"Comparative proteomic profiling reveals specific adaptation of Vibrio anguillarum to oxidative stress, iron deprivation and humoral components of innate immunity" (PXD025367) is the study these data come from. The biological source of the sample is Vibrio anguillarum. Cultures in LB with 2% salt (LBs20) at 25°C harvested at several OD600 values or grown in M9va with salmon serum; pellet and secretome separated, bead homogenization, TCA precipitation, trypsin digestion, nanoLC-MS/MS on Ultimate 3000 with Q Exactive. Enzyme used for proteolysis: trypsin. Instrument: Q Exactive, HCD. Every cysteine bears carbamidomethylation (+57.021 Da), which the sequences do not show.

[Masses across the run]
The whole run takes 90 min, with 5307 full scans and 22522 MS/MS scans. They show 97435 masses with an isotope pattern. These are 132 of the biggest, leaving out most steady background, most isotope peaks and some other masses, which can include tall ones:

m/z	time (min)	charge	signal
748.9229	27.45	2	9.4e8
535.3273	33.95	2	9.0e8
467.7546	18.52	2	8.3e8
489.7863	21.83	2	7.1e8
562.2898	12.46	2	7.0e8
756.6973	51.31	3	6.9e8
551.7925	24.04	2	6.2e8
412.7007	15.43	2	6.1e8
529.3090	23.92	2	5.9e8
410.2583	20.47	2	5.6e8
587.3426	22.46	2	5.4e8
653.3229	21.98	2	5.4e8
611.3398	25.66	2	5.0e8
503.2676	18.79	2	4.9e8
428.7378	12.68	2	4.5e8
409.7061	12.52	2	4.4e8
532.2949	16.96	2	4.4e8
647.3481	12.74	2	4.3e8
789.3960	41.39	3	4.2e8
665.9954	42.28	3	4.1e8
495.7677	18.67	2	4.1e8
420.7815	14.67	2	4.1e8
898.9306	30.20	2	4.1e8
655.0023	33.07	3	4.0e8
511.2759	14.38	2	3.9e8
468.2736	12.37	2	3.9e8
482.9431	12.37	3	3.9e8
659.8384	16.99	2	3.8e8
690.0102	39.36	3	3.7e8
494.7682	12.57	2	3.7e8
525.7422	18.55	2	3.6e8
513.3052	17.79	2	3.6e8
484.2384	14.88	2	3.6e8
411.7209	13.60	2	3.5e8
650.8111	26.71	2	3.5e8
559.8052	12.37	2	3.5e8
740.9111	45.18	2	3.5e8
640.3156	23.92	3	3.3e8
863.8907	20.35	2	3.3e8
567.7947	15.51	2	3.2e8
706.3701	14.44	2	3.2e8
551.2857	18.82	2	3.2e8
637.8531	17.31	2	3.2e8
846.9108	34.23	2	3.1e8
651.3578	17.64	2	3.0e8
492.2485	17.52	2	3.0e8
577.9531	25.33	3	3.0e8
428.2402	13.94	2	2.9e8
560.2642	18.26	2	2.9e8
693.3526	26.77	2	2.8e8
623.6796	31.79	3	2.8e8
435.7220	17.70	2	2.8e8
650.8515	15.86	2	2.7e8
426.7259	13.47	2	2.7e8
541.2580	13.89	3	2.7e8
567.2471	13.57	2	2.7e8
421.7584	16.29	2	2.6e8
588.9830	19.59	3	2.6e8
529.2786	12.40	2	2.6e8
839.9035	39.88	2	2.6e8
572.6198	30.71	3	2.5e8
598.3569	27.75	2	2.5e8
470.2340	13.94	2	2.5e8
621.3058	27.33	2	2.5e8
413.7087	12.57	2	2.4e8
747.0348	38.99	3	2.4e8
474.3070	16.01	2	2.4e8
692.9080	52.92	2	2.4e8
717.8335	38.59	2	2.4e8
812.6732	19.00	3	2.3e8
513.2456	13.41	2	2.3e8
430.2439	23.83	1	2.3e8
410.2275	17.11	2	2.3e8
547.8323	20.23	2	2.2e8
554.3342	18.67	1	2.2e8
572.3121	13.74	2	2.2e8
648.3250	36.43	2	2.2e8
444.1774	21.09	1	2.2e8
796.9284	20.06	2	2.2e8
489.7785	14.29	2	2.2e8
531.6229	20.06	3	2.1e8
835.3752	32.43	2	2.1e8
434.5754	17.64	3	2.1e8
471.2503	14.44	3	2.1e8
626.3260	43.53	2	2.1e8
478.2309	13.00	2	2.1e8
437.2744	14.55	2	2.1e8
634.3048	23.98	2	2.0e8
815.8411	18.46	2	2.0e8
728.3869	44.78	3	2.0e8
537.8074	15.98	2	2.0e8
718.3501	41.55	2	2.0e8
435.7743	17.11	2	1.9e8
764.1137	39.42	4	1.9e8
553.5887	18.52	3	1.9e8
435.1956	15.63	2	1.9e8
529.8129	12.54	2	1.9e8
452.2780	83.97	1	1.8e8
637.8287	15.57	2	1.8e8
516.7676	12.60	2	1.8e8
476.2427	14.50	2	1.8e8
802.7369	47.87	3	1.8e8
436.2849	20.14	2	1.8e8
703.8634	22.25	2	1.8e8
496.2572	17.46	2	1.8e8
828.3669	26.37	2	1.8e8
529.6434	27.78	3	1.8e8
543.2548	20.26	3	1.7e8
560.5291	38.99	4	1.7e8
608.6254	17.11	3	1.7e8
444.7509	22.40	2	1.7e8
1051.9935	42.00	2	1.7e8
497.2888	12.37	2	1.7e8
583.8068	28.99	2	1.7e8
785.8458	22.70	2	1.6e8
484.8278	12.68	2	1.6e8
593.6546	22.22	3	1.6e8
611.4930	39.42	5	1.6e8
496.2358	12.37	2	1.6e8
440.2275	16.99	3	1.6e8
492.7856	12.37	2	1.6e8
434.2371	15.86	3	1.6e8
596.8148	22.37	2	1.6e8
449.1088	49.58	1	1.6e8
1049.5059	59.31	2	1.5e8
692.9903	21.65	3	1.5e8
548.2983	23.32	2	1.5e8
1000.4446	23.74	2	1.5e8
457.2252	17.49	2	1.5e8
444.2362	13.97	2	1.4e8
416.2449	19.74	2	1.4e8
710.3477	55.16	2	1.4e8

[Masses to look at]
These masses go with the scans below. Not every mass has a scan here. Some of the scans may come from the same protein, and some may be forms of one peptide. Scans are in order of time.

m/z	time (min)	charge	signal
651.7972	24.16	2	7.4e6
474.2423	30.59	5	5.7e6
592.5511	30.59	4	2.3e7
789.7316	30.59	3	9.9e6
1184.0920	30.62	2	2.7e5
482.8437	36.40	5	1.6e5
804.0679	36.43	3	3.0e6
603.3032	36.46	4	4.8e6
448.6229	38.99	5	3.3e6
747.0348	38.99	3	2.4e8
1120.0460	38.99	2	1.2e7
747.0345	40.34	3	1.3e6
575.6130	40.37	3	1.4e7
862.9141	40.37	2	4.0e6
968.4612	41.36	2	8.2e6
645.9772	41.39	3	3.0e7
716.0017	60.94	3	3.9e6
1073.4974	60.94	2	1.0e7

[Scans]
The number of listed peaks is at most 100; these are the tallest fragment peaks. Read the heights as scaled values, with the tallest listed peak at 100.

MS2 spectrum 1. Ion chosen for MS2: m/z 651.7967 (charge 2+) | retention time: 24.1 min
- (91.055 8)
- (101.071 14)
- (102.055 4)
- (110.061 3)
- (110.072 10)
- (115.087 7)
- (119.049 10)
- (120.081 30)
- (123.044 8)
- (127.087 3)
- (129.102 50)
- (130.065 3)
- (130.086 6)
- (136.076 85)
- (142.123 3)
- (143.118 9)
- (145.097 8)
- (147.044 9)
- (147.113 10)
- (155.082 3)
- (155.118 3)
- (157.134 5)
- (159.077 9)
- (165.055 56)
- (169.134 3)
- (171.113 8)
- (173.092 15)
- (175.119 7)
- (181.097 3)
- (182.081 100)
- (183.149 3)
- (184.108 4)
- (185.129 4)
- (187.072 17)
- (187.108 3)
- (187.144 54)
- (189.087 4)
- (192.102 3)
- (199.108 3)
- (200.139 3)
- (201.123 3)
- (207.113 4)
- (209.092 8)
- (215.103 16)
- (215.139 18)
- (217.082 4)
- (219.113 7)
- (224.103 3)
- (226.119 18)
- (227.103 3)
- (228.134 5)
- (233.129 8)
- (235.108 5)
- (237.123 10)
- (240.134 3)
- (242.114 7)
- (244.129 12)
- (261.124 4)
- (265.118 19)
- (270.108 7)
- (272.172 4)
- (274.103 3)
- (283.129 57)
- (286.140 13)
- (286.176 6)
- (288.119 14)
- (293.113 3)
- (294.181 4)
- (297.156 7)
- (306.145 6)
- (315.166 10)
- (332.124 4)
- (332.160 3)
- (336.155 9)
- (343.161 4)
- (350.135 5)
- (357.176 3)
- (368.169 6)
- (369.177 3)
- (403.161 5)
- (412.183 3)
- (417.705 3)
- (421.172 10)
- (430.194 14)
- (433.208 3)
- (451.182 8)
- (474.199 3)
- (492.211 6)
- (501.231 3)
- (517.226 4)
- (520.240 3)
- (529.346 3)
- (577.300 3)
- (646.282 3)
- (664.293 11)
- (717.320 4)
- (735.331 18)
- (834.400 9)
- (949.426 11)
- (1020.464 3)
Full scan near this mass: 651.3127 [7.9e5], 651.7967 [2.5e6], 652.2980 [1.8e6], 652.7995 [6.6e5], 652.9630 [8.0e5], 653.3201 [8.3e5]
Candidate sequences: {"DKADSFAVDATY": "99%"}
Protein: Major outer membrane protein OmpU (ompU, Q8GD13)
Assignments:
y1: 182.08
y2: 283.13
b2: 244.13
b3: 315.17
b4: 430.19
b5: 517.23
b6: 664.29
b7: 735.33
b7++: 368.17
b8: 834.40
b8++: 417.71
b9: 949.43
b10: 1020.46
y2-H2O: 265.12
y3-H2O: 336.16
y4-H2O: 451.18
b2-H2O: 226.12
b2-NH3: 227.10
b3-H2O: 297.16
b4-H2O: 412.18
b6-H2O: 646.28
b7-H2O: 717.32
int(AV-CO): 143.12
int(AT-CO): 145.10
int(AT-H2O): 155.08
int(AD-CO): 159.08
int(AV): 171.11
int(AT): 173.09
int(AD): 187.07
int(VD-CO): 187.11
int(KA): 200.14
int(SF-CO): 207.11
int(VD): 215.10
int(FA): 219.11
int(SF): 235.11
int(DAT-H2O): 270.11
int(ADS): 274.10
int(AVD): 286.14
int(DAT): 288.12
int(SFA): 306.15
int(DSF-H2O): 332.12
int(DSF): 350.14
int(AVDA): 357.18
int(ADSF): 421.17
int(FAVD): 433.21
immonium F: 120.08
immonium Y: 136.08

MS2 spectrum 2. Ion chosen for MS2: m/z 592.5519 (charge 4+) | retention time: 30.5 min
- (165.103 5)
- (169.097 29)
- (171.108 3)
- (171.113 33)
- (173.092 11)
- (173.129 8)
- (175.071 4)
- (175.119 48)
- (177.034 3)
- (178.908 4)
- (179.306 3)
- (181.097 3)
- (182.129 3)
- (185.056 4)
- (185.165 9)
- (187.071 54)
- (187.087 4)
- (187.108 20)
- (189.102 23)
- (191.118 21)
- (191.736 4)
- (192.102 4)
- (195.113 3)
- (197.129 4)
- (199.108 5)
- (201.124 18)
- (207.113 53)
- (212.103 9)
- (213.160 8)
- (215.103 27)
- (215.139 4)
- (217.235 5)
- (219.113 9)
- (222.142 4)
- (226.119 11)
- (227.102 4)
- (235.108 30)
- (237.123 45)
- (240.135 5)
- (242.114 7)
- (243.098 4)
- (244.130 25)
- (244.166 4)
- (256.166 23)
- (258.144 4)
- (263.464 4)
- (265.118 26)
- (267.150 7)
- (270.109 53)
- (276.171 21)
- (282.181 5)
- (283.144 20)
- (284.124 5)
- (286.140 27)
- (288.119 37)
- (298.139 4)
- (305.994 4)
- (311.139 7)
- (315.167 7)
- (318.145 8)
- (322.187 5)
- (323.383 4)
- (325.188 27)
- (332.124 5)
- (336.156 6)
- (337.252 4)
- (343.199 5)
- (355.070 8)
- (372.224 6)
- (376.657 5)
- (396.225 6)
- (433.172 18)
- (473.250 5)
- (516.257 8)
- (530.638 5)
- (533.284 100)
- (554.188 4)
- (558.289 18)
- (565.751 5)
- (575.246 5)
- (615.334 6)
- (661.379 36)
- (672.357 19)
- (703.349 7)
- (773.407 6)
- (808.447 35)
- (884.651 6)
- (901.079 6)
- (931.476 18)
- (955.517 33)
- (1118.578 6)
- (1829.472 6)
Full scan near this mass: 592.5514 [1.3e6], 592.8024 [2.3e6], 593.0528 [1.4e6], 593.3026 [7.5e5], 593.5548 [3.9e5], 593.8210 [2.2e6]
Candidate sequences: {"KDKADSFAVDATYFFKPNFR": "99%"}
Protein: Major outer membrane protein OmpU (ompU, Q8GD13)
Assignments:
y1: 175.12
y2: 322.19
y4: 533.28
y5: 661.38
y6: 808.45
y7: 955.52
y8: 1118.58
y11++: 703.35
b2: 244.13
b3: 372.22
b5: 558.29
y4-NH3: 516.26
b2-H2O: 226.12
b2-NH3: 227.10
int(DAT-H2O): 270.11
int(AVD): 286.14
int(DAT): 288.12
int(DKA): 315.17
int(ATY-H2O): 318.15
int(ATY): 336.16

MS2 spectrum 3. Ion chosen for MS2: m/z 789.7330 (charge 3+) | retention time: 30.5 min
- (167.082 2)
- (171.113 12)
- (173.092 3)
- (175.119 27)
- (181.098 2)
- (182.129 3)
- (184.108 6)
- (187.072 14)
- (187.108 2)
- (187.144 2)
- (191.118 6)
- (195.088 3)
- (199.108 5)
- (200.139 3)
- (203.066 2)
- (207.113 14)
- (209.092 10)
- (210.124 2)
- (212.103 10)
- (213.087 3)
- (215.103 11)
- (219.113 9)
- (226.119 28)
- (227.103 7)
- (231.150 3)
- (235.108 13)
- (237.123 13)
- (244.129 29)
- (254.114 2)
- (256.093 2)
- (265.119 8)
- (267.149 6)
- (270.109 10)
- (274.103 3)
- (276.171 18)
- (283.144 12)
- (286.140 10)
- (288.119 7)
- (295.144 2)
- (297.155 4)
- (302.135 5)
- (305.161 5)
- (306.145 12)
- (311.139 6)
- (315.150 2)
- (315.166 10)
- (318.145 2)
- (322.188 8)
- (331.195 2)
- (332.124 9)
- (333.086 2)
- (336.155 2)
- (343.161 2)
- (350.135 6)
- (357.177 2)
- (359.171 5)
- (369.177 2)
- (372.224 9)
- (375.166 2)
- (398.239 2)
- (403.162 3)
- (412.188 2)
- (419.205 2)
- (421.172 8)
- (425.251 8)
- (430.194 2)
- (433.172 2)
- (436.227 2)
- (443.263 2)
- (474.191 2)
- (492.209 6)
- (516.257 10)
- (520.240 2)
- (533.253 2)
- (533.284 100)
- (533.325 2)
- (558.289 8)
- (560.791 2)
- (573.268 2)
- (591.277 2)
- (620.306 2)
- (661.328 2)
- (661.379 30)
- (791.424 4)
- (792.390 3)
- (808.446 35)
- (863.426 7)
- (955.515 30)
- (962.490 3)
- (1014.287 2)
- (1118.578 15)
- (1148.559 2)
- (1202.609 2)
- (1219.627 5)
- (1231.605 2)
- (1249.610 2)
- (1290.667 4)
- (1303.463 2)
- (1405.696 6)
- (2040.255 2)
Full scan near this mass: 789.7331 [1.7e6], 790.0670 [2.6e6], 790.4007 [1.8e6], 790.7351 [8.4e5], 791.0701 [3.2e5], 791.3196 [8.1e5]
Same neutral mass as scan 2, in a different charge state and at about the same time. Shared peaks include scan 2's b5, y1, y2, y4, y5, y6, y7 and y8.
Candidate sequences: {"KDKADSFAVDATYFFKPNFR": "99%"}
Protein: Major outer membrane protein OmpU (ompU, Q8GD13)
Assignments:
y1: 175.12
y2: 322.19
y3: 436.23
y4: 533.28
y5: 661.38
y5++: 331.20
y6: 808.45
y7: 955.52
y8: 1118.58
y9: 1219.63
y10: 1290.67
y11: 1405.70
b2: 244.13
b3: 372.22
b4: 443.26
b5: 558.29
b7: 792.39
b8: 863.43
b9: 962.49
b11: 1148.56
b12: 1249.61
y2-NH3: 305.16
y3-NH3: 419.21
y4-NH3: 516.26
y6-NH3: 791.42
y9-NH3: 1202.61
b2-H2O: 226.12
b2-NH3: 227.10
b4-H2O: 425.25
b12-H2O: 1231.61
int(AV): 171.11
int(AT): 173.09
int(PN-CO): 184.11
int(AD): 187.07
int(VD-CO): 187.11
int(FA-CO): 191.12
int(KA): 200.14
int(DS): 203.07
int(SF-CO): 207.11
int(PN): 212.10
int(VD): 215.10
int(FA): 219.11
int(SF): 235.11
int(TY-CO): 237.12
int(ADS-H2O): 256.09
int(TY): 265.12
int(FF-CO): 267.15
int(DAT-H2O): 270.11
int(ADS): 274.10
int(FK): 276.17
int(YF-CO): 283.14
int(AVD): 286.14
int(DAT): 288.12
int(FF): 295.14
int(SFA): 306.15
int(YF): 311.14
int(DKA): 315.17
int(ATY-H2O): 318.15
int(DSF-H2O): 332.12
int(ATY): 336.16
int(DSF): 350.14
int(AVDA): 357.18
int(PNF): 359.17
int(TYF): 412.19
int(ADSF): 421.17
int(DKAD): 430.19

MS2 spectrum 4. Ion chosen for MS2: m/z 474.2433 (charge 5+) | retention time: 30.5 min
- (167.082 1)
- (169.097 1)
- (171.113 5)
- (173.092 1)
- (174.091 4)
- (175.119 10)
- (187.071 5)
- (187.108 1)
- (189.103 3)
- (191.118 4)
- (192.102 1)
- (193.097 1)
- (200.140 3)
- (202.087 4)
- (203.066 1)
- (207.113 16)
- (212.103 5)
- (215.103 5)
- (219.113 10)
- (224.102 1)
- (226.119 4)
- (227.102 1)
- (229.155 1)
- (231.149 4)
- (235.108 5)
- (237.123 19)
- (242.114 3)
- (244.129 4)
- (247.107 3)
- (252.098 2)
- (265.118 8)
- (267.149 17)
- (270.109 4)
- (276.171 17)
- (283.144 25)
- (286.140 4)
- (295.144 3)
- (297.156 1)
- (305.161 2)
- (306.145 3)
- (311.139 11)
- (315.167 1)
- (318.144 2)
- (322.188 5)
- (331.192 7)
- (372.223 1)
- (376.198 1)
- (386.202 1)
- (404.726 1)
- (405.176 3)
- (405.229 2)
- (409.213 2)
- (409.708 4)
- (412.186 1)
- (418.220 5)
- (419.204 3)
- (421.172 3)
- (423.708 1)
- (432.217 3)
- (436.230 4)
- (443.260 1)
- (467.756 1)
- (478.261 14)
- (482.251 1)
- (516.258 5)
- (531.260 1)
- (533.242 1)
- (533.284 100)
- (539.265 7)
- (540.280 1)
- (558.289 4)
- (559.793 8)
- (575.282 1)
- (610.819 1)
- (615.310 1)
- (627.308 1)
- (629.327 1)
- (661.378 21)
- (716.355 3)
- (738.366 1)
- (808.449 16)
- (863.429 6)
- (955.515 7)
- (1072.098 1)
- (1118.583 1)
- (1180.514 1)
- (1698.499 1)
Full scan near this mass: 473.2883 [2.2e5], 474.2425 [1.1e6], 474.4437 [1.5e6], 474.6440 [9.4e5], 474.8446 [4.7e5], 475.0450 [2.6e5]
The same neutral mass as scan 2, in a different charge state and at about the same time. The peaks in common include that scan's b5, y1, y2, y4, y5, y6, y7 and y8.
Candidate sequences: {"KDKADSFAVDATYFFKPNFR": "99%"}
Protein: Major outer membrane protein OmpU (ompU, Q8GD13)
Assignments:
y1: 175.12
y2: 322.19
y3: 436.23
y4: 533.28
y5: 661.38
y5++: 331.19
y6: 808.45
y6++: 404.73
y7: 955.52
y7++: 478.26
y8: 1118.58
y8++: 559.79
b2: 244.13
b3: 372.22
b4: 443.26
b5: 558.29
b8: 863.43
b8++: 432.22
b10++: 539.27
y2-NH3: 305.16
y3-H2O: 418.22
y3-NH3: 419.20
y4-NH3: 516.26
b2-H2O: 226.12
b2-NH3: 227.10
b5-H2O: 540.28
b6-H2O: 627.31
b8-NH3++: 423.71
int(AV): 171.11
int(AT): 173.09
int(AD): 187.07
int(VD-CO): 187.11
int(FA-CO): 191.12
int(KA): 200.14
int(DS): 203.07
int(SF-CO): 207.11
int(PN): 212.10
int(VD): 215.10
int(FA): 219.11
int(SF): 235.11
int(TY-CO): 237.12
int(TY-H2O): 247.11
int(TY): 265.12
int(FF-CO): 267.15
int(FK): 276.17
int(YF-CO): 283.14
int(AVD): 286.14
int(FF): 295.14
int(SFA): 306.15
int(YF): 311.14
int(DKA): 315.17
int(TYF): 412.19
int(ADSF): 421.17

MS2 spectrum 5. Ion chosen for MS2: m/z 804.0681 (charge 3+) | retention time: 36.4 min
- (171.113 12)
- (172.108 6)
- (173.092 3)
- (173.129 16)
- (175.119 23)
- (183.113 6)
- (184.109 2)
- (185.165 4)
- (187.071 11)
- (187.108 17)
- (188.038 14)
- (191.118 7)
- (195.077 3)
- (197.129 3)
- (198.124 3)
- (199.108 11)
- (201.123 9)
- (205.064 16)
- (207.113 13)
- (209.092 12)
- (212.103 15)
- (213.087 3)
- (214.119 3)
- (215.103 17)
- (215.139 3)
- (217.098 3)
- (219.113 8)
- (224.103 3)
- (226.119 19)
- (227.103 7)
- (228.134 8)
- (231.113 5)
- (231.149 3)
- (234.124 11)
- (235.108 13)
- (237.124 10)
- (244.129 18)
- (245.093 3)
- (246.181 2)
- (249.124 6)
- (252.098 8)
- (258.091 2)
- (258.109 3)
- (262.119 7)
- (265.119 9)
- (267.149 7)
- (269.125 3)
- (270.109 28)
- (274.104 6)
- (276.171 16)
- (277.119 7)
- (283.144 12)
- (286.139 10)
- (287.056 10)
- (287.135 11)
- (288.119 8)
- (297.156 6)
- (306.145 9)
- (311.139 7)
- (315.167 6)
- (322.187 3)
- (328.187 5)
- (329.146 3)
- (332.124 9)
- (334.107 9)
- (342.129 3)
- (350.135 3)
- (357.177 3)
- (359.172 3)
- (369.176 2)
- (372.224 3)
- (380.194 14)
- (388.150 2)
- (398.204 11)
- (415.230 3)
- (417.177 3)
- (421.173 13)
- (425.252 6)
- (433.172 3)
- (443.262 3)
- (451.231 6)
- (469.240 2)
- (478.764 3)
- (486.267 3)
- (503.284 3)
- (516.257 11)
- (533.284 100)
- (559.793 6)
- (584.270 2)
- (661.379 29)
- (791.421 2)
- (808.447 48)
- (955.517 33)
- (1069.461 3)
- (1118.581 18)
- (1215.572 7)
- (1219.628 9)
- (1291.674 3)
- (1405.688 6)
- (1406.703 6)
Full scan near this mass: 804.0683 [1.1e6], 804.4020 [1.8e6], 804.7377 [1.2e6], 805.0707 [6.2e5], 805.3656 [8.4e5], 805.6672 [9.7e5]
Relative to scan 4, this peptide measures about 43.00 Da heavier. The peaks in common include scan 4's y1, y2, y4, y5, y6, y7, y8 and y8++. Shifted by that mass: that scan's b2 to 287.14, b3 to 415.23, b4 to 486.27.
Candidate sequences: {"[Carbamyl]-KDKADSFAVDATYFFKPNFR": "90%"}
Protein: Major outer membrane protein OmpU (ompU, Q8GD13)
Assignments:
y1: 175.12
y2: 322.19
y4: 533.28
y5: 661.38
y6: 808.45
y7: 955.52
y8: 1118.58
y8++: 559.79
y9: 1219.63
y11: 1405.69
b1: 172.11
b2: 287.14
b3: 415.23
b4: 486.27
y4-NH3: 516.26
y6-NH3: 791.42
b2-H2O: 269.13
b2-NH3: 270.11
b3-NH3: 398.20
b4-NH3: 469.24
b5-NH3: 584.27
int(ADS): 274.10
int(AVD): 286.14
int(DAT): 288.12
int(SFA): 306.15
int(DKA): 315.17
int(DSF-H2O): 332.12
int(DSF): 350.14
int(AVDA): 357.18
int(PNF): 359.17
int(ADSF): 421.17
y11 M+1: 1406.70

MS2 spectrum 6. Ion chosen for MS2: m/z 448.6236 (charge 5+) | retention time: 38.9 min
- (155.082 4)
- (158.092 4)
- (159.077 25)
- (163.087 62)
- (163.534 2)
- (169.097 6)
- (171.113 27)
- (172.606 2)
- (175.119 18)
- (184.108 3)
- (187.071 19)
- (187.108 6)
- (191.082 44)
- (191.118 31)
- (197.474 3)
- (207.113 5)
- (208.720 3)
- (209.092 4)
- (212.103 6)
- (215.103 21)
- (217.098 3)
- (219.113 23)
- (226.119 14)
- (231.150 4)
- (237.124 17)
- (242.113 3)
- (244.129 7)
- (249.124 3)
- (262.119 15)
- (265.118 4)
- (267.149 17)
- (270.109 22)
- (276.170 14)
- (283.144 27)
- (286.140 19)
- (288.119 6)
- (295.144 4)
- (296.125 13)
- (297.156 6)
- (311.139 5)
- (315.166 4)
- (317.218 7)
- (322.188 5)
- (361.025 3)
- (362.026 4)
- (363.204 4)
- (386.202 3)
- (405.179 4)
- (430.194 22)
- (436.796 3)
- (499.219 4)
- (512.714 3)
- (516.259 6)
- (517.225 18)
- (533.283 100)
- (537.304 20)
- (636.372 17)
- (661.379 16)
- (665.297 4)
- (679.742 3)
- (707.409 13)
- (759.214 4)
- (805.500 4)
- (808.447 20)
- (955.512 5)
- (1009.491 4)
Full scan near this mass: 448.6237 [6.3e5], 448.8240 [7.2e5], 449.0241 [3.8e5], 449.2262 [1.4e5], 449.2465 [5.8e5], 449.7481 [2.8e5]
Relative to scan 3, this peptide measures about 128.10 Da lighter. Shared peaks include scan 3's y1, y2, y4, y5, y6 and y7. Moved by the same mass: that scan's b3 to 244.13 (b2 here), b4 to 315.17 (b3 here), b5 to 430.19 (b4 here).
Candidate sequences: {"DKADSFAVDATYFFKPNFR": "99%"}
Protein: Major outer membrane protein OmpU (ompU, Q8GD13)
Assignments:
y1: 175.12
y2: 322.19
y4: 533.28
y5: 661.38
y6: 808.45
y7: 955.51
b2: 244.13
b3: 315.17
b4: 430.19
b5: 517.23
y1-NH3: 158.09
y4-NH3: 516.26
b2-H2O: 226.12
b3-H2O: 297.16
b5-H2O: 499.22
int(DAT-H2O): 270.11
int(AVD): 286.14
int(DAT): 288.12

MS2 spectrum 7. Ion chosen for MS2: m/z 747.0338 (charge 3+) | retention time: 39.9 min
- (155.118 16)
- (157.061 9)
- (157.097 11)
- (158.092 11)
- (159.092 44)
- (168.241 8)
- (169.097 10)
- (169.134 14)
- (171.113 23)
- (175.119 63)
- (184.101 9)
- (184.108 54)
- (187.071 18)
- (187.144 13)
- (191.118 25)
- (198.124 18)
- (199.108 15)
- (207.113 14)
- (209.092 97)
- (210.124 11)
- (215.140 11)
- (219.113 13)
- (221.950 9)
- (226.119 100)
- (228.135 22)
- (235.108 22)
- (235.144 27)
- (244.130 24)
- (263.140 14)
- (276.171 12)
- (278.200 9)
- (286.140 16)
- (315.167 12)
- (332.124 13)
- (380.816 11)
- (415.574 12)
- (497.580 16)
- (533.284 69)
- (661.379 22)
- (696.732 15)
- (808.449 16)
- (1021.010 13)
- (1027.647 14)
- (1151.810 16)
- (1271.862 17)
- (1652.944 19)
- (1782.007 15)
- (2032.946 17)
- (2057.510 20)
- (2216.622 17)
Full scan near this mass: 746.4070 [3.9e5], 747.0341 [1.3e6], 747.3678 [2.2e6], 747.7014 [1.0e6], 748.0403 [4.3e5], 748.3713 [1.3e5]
The same neutral mass as scan 6, at another charge. Recurring here: that scan's b2, b3, y1, y4, y5 and y6.
Candidate sequences: {"DKADSFAVDATYFFKPNFR": "90%"}
Protein: Major outer membrane protein OmpU (ompU, Q8GD13)
Assignments:
y1: 175.12
y4: 533.28
y5: 661.38
y6: 808.45
b2: 244.13
b3: 315.17
y1-NH3: 158.09
b2-H2O: 226.12
int(AVD): 286.14

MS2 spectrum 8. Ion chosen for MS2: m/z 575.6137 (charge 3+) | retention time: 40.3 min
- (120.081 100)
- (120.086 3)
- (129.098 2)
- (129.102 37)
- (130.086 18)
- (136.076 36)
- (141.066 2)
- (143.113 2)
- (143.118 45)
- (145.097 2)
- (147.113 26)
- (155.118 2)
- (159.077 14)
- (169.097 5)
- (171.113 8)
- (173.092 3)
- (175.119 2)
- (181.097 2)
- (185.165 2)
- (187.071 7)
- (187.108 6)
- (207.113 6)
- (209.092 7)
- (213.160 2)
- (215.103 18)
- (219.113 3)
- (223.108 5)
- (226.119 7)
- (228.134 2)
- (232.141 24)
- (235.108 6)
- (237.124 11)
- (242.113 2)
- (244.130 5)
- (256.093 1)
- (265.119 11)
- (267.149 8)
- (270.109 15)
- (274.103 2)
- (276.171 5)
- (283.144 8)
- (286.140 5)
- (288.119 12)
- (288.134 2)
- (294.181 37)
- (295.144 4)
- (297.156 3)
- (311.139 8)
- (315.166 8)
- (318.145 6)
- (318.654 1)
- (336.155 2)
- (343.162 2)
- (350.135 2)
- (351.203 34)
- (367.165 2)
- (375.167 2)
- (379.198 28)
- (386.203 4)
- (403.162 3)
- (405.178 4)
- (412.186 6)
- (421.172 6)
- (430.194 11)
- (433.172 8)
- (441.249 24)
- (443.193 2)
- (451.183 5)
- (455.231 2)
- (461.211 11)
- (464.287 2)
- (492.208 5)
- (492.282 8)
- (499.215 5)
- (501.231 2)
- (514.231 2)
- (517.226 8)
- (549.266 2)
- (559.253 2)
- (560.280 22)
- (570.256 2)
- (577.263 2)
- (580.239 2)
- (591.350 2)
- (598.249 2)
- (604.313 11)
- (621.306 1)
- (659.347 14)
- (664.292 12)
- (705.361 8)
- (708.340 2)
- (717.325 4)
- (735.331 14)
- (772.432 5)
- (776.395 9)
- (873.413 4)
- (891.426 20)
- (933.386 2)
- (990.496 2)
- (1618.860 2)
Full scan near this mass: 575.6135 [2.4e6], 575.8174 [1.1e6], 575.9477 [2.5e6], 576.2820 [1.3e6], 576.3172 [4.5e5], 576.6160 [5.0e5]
Against scan 1, the neutral mass is about 422.24 Da heavier. Recurring here: scan 1's b2, b3, b4, b5, b6 and b7. Moved by the same mass: scan 1's y1 to 604.31 (y4 here), y2 to 705.36 (y5 here).
Candidate sequences: {"DKADSFAVDATYFFK": "99%"}
Protein: Major outer membrane protein OmpU (ompU, Q8GD13)
Assignments:
y1: 147.11
y2: 294.18
y3: 441.25
y4: 604.31
y5: 705.36
y6: 776.40
y7: 891.43
y8: 990.50
b2: 244.13
b3: 315.17
b4: 430.19
b5: 517.23
b6: 664.29
b7: 735.33
y1-H2O: 129.10
y1-NH3: 130.09
y2-H2O: 276.17
y7-H2O: 873.41
b2-H2O: 226.12
b3-H2O: 297.16
b4-H2O: 412.19
b5-H2O: 499.22
b7-H2O: 717.33
int(AV-CO): 143.12
int(AT-CO): 145.10
int(AD-CO): 159.08
int(AV): 171.11
int(AT): 173.09
int(AD): 187.07
int(VD-CO): 187.11
int(SF-CO): 207.11
int(VD): 215.10
int(FA): 219.11
int(SF): 235.11
int(TY-CO): 237.12
int(ADS-H2O): 256.09
int(TY): 265.12
int(FF-CO): 267.15
int(DAT-H2O): 270.11
int(ADS): 274.10
int(YF-CO): 283.14
int(AVD): 286.14
int(DAT): 288.12
int(FF): 295.14
int(YF): 311.14
int(ATY-H2O): 318.15
int(ATY): 336.16
int(DSF): 350.14
int(ADSF): 421.17
int(DATY): 451.18
int(TYFF): 559.25
immonium F: 120.08
immonium Y: 136.08

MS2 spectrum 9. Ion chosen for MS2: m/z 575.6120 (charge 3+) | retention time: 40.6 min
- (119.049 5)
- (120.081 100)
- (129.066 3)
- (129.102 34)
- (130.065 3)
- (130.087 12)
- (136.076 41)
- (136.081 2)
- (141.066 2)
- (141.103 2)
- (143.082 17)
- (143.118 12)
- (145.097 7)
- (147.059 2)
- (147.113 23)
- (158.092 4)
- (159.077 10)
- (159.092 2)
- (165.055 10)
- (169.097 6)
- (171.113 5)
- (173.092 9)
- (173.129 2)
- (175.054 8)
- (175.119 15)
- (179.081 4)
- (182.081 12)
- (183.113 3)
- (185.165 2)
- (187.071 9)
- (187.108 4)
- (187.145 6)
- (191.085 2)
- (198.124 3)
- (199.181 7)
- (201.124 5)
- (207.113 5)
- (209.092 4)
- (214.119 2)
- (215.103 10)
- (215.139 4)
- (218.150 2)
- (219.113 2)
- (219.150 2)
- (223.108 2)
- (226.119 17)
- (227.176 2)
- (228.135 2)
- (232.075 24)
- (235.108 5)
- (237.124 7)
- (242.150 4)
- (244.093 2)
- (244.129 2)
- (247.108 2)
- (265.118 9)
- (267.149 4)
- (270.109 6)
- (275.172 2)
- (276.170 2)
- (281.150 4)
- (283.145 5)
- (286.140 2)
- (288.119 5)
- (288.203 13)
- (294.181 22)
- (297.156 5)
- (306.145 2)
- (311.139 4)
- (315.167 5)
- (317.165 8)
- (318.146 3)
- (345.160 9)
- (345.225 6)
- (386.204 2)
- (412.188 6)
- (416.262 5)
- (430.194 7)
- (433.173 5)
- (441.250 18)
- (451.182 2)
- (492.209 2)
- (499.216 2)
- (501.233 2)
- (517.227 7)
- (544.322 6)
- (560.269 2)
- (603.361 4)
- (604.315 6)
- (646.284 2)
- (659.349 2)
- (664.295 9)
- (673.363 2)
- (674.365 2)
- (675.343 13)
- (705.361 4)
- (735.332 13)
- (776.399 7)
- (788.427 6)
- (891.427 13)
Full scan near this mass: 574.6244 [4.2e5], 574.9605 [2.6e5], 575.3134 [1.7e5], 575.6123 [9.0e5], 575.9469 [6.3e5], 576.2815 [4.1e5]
The same precursor as scan 8 and at about the same time. The peaks in common include that scan's b7, y1, y2, y3, y4, y5, y6 and y7.
Candidate sequences: {"DKADSFAVDATYFFK": "99%"}
Protein: Major outer membrane protein OmpU (ompU, Q8GD13)
Assignments:
y1: 147.11
y2: 294.18
y3: 441.25
y4: 604.32
y5: 705.36
y6: 776.40
y7: 891.43
b2: 244.13
b3: 315.17
b4: 430.19
b5: 517.23
b6: 664.30
b7: 735.33
y1-H2O: 129.10
y1-NH3: 130.09
y2-H2O: 276.17
b2-H2O: 226.12
b3-H2O: 297.16
b4-H2O: 412.19
b5-H2O: 499.22
b6-H2O: 646.28
int(AV-CO): 143.12
int(AT-CO): 145.10
int(AD-CO): 159.08
int(AV): 171.11
int(AT): 173.09
int(AD): 187.07
int(VD-CO): 187.11
int(SF-CO): 207.11
int(VD): 215.10
int(FA): 219.11
int(SF): 235.11
int(TY-CO): 237.12
int(TY-H2O): 247.11
int(TY): 265.12
int(DAT-H2O): 270.11
int(YF-CO): 283.15
int(AVD): 286.14
int(DAT): 288.12
int(SFA): 306.15
int(YF): 311.14
int(DATY): 451.18
immonium F: 120.08
immonium Y: 136.08

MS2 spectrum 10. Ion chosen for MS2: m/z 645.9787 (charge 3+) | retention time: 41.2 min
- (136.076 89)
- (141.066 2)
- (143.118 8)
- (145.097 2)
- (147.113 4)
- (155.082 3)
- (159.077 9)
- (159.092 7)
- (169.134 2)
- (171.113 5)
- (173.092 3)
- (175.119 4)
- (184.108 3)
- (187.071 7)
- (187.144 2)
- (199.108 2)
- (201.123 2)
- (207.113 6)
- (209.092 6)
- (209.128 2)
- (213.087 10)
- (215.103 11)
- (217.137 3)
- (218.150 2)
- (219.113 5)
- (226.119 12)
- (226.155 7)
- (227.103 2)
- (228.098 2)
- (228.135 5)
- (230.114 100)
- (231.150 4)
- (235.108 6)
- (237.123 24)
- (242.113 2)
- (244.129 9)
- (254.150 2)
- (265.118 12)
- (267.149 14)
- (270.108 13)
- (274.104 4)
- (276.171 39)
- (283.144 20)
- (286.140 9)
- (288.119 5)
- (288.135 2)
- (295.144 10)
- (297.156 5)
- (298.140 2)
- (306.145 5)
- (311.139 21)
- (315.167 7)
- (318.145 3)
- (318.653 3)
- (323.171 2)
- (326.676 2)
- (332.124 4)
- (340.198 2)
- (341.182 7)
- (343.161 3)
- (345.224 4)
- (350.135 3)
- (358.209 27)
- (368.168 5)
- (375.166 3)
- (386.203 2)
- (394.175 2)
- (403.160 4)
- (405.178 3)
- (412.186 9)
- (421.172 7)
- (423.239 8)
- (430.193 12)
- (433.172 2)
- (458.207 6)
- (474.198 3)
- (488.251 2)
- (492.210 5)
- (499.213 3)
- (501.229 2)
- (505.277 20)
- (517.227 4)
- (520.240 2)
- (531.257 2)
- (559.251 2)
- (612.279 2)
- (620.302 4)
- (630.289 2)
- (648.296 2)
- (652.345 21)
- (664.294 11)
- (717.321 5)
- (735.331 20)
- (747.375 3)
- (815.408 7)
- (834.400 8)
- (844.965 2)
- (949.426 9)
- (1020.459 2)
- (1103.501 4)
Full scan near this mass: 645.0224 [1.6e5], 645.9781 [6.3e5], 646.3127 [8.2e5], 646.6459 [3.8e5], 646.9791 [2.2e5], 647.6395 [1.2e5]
Against scan 8, this peptide measures about 211.10 Da heavier. Recurring here: scan 8's b2, b3, b4, b5, b6 and b7. Moved by the same mass: scan 8's y1 to 358.21 (y3 here), y2 to 505.28 (y4 here), y3 to 652.35 (y5 here), y4 to 815.41 (y6 here).
Candidate sequences: {"DKADSFAVDATYFFKPN": "99%"}
Protein: Major outer membrane protein OmpU (ompU, Q8GD13)
Assignments:
y2: 230.11
y3: 358.21
y4: 505.28
y5: 652.35
y5++: 326.68
y6: 815.41
b2: 244.13
b3: 315.17
b4: 430.19
b5: 517.23
b6: 664.29
b7: 735.33
b7++: 368.17
b8: 834.40
b9: 949.43
b10: 1020.46
y2-NH3: 213.09
y3-H2O: 340.20
y3-NH3: 341.18
y4-NH3: 488.25
b2-H2O: 226.12
b2-NH3: 227.10
b3-H2O: 297.16
b3-NH3: 298.14
b4-H2O: 412.19
b5-H2O: 499.21
b7-H2O: 717.32
b11-H2O: 1103.50
int(AV-CO): 143.12
int(AT-CO): 145.10
int(AT-H2O): 155.08
int(AD-CO): 159.08
int(AV): 171.11
int(AT): 173.09
int(AD): 187.07
int(SF-CO): 207.11
int(VD): 215.10
int(FA): 219.11
int(KP): 226.16
int(SF): 235.11
int(TY-CO): 237.12
int(TY): 265.12
int(FF-CO): 267.15
int(DAT-H2O): 270.11
int(ADS): 274.10
int(FK): 276.17
int(YF-CO): 283.14
int(AVD): 286.14
int(DAT): 288.12
int(SFA-H2O): 288.14
int(FF): 295.14
int(SFA): 306.15
int(YF): 311.14
int(DSF-H2O): 332.12
int(DSF): 350.14
int(ADSF): 421.17
int(FFK): 423.24
int(YFF): 458.21
int(TYFF): 559.25
immonium Y: 136.08

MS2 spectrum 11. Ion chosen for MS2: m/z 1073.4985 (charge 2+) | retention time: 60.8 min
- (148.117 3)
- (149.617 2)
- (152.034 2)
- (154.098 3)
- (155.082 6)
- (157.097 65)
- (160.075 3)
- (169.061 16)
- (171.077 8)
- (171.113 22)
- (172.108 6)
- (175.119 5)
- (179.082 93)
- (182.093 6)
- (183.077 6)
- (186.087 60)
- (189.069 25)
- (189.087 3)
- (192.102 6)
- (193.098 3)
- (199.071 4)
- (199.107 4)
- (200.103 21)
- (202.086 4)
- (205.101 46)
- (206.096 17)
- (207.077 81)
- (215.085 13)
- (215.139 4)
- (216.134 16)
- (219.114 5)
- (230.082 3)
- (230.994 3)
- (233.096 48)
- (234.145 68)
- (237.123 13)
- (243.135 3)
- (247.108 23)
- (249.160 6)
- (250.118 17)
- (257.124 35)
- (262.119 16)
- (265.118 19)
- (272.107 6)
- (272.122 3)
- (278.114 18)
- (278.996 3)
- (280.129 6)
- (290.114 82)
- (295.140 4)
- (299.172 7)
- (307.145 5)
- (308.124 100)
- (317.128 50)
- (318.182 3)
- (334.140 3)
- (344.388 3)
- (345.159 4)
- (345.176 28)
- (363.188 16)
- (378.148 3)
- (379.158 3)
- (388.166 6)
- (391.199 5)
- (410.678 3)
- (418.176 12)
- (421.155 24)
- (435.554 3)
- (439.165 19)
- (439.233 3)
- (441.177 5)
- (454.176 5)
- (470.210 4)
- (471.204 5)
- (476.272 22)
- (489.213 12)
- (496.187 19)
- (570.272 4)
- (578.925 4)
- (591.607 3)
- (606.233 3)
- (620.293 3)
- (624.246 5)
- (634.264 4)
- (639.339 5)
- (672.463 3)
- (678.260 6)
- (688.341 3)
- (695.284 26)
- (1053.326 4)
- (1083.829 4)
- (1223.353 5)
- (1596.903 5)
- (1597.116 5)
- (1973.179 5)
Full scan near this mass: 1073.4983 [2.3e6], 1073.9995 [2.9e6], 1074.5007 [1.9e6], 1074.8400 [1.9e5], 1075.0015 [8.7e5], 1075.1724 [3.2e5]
Candidate sequences: {"[Carbamyl]-YTMGQAVFTSTYNYLESK": "90%"}
Protein: Major outer membrane protein OmpU (ompU, Q8GD13)
Assignments:
y2: 234.15
y3: 363.19
y4: 476.27
y5: 639.34
b1: 207.08
b2: 308.12
b3: 439.17
b4: 496.19
b5: 624.25
b6: 695.28
y2-H2O: 216.13
y3-H2O: 345.18
b2-H2O: 290.11
b3-H2O: 421.16
b5-H2O: 606.23
b6-NH3: 678.26
a1: 179.08
a2: 280.13
int(TS-H2O): 171.08
int(AV): 171.11
int(QA-CO): 172.11
int(GQ): 186.09
int(MG): 189.07
int(TS): 189.09
int(QA): 200.10
int(TM-CO): 205.10
int(TM-H2O): 215.09
int(LE-CO): 215.14
int(TM): 233.10
int(TY-CO): 237.12
int(LE): 243.14
int(TY-H2O): 247.11
int(YN-CO): 250.12
int(GQA): 257.12
int(TY): 265.12
int(YN): 278.11
int(QAV): 299.17
int(MGQ): 317.13
int(AVF): 318.18
int(TYN): 379.16
int(MGQA): 388.17
int(NYL): 391.20
int(TMGQ): 418.18
int(YNY): 441.18

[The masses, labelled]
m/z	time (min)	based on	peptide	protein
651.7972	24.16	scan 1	DKADSFAVDATY	ompU
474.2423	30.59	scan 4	KDKADSFAVDATYFFKPNFR	ompU
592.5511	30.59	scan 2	KDKADSFAVDATYFFKPNFR	ompU
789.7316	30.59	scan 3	KDKADSFAVDATYFFKPNFR	ompU
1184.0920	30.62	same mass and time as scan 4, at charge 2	KDKADSFAVDATYFFKPNFR	ompU
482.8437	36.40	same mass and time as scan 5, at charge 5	[Carbamyl]-KDKADSFAVDATYFFKPNFR	ompU
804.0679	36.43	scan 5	[Carbamyl]-KDKADSFAVDATYFFKPNFR	ompU
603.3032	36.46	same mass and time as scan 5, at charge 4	[Carbamyl]-KDKADSFAVDATYFFKPNFR	ompU
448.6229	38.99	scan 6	DKADSFAVDATYFFKPNFR	ompU
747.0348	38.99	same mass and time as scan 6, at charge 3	DKADSFAVDATYFFKPNFR	ompU
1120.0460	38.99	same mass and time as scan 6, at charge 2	DKADSFAVDATYFFKPNFR	ompU
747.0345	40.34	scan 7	DKADSFAVDATYFFKPNFR	ompU
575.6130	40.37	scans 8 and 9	DKADSFAVDATYFFK	ompU
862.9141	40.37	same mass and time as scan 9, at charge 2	DKADSFAVDATYFFK	ompU
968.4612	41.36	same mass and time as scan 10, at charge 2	DKADSFAVDATYFFKPN	ompU
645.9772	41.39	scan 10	DKADSFAVDATYFFKPN	ompU
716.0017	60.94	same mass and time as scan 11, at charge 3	[Carbamyl]-YTMGQAVFTSTYNYLESK	ompU
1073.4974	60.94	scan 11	[Carbamyl]-YTMGQAVFTSTYNYLESK	ompU

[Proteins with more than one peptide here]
- Scans 1, 2, 3, 4, 5, 6, 7, 8, 9, 10 and 11: 6 peptides of Major outer membrane protein OmpU (ompU, Q8GD13). These scans cover residues 256-273 and 279-298 of its 330 residues.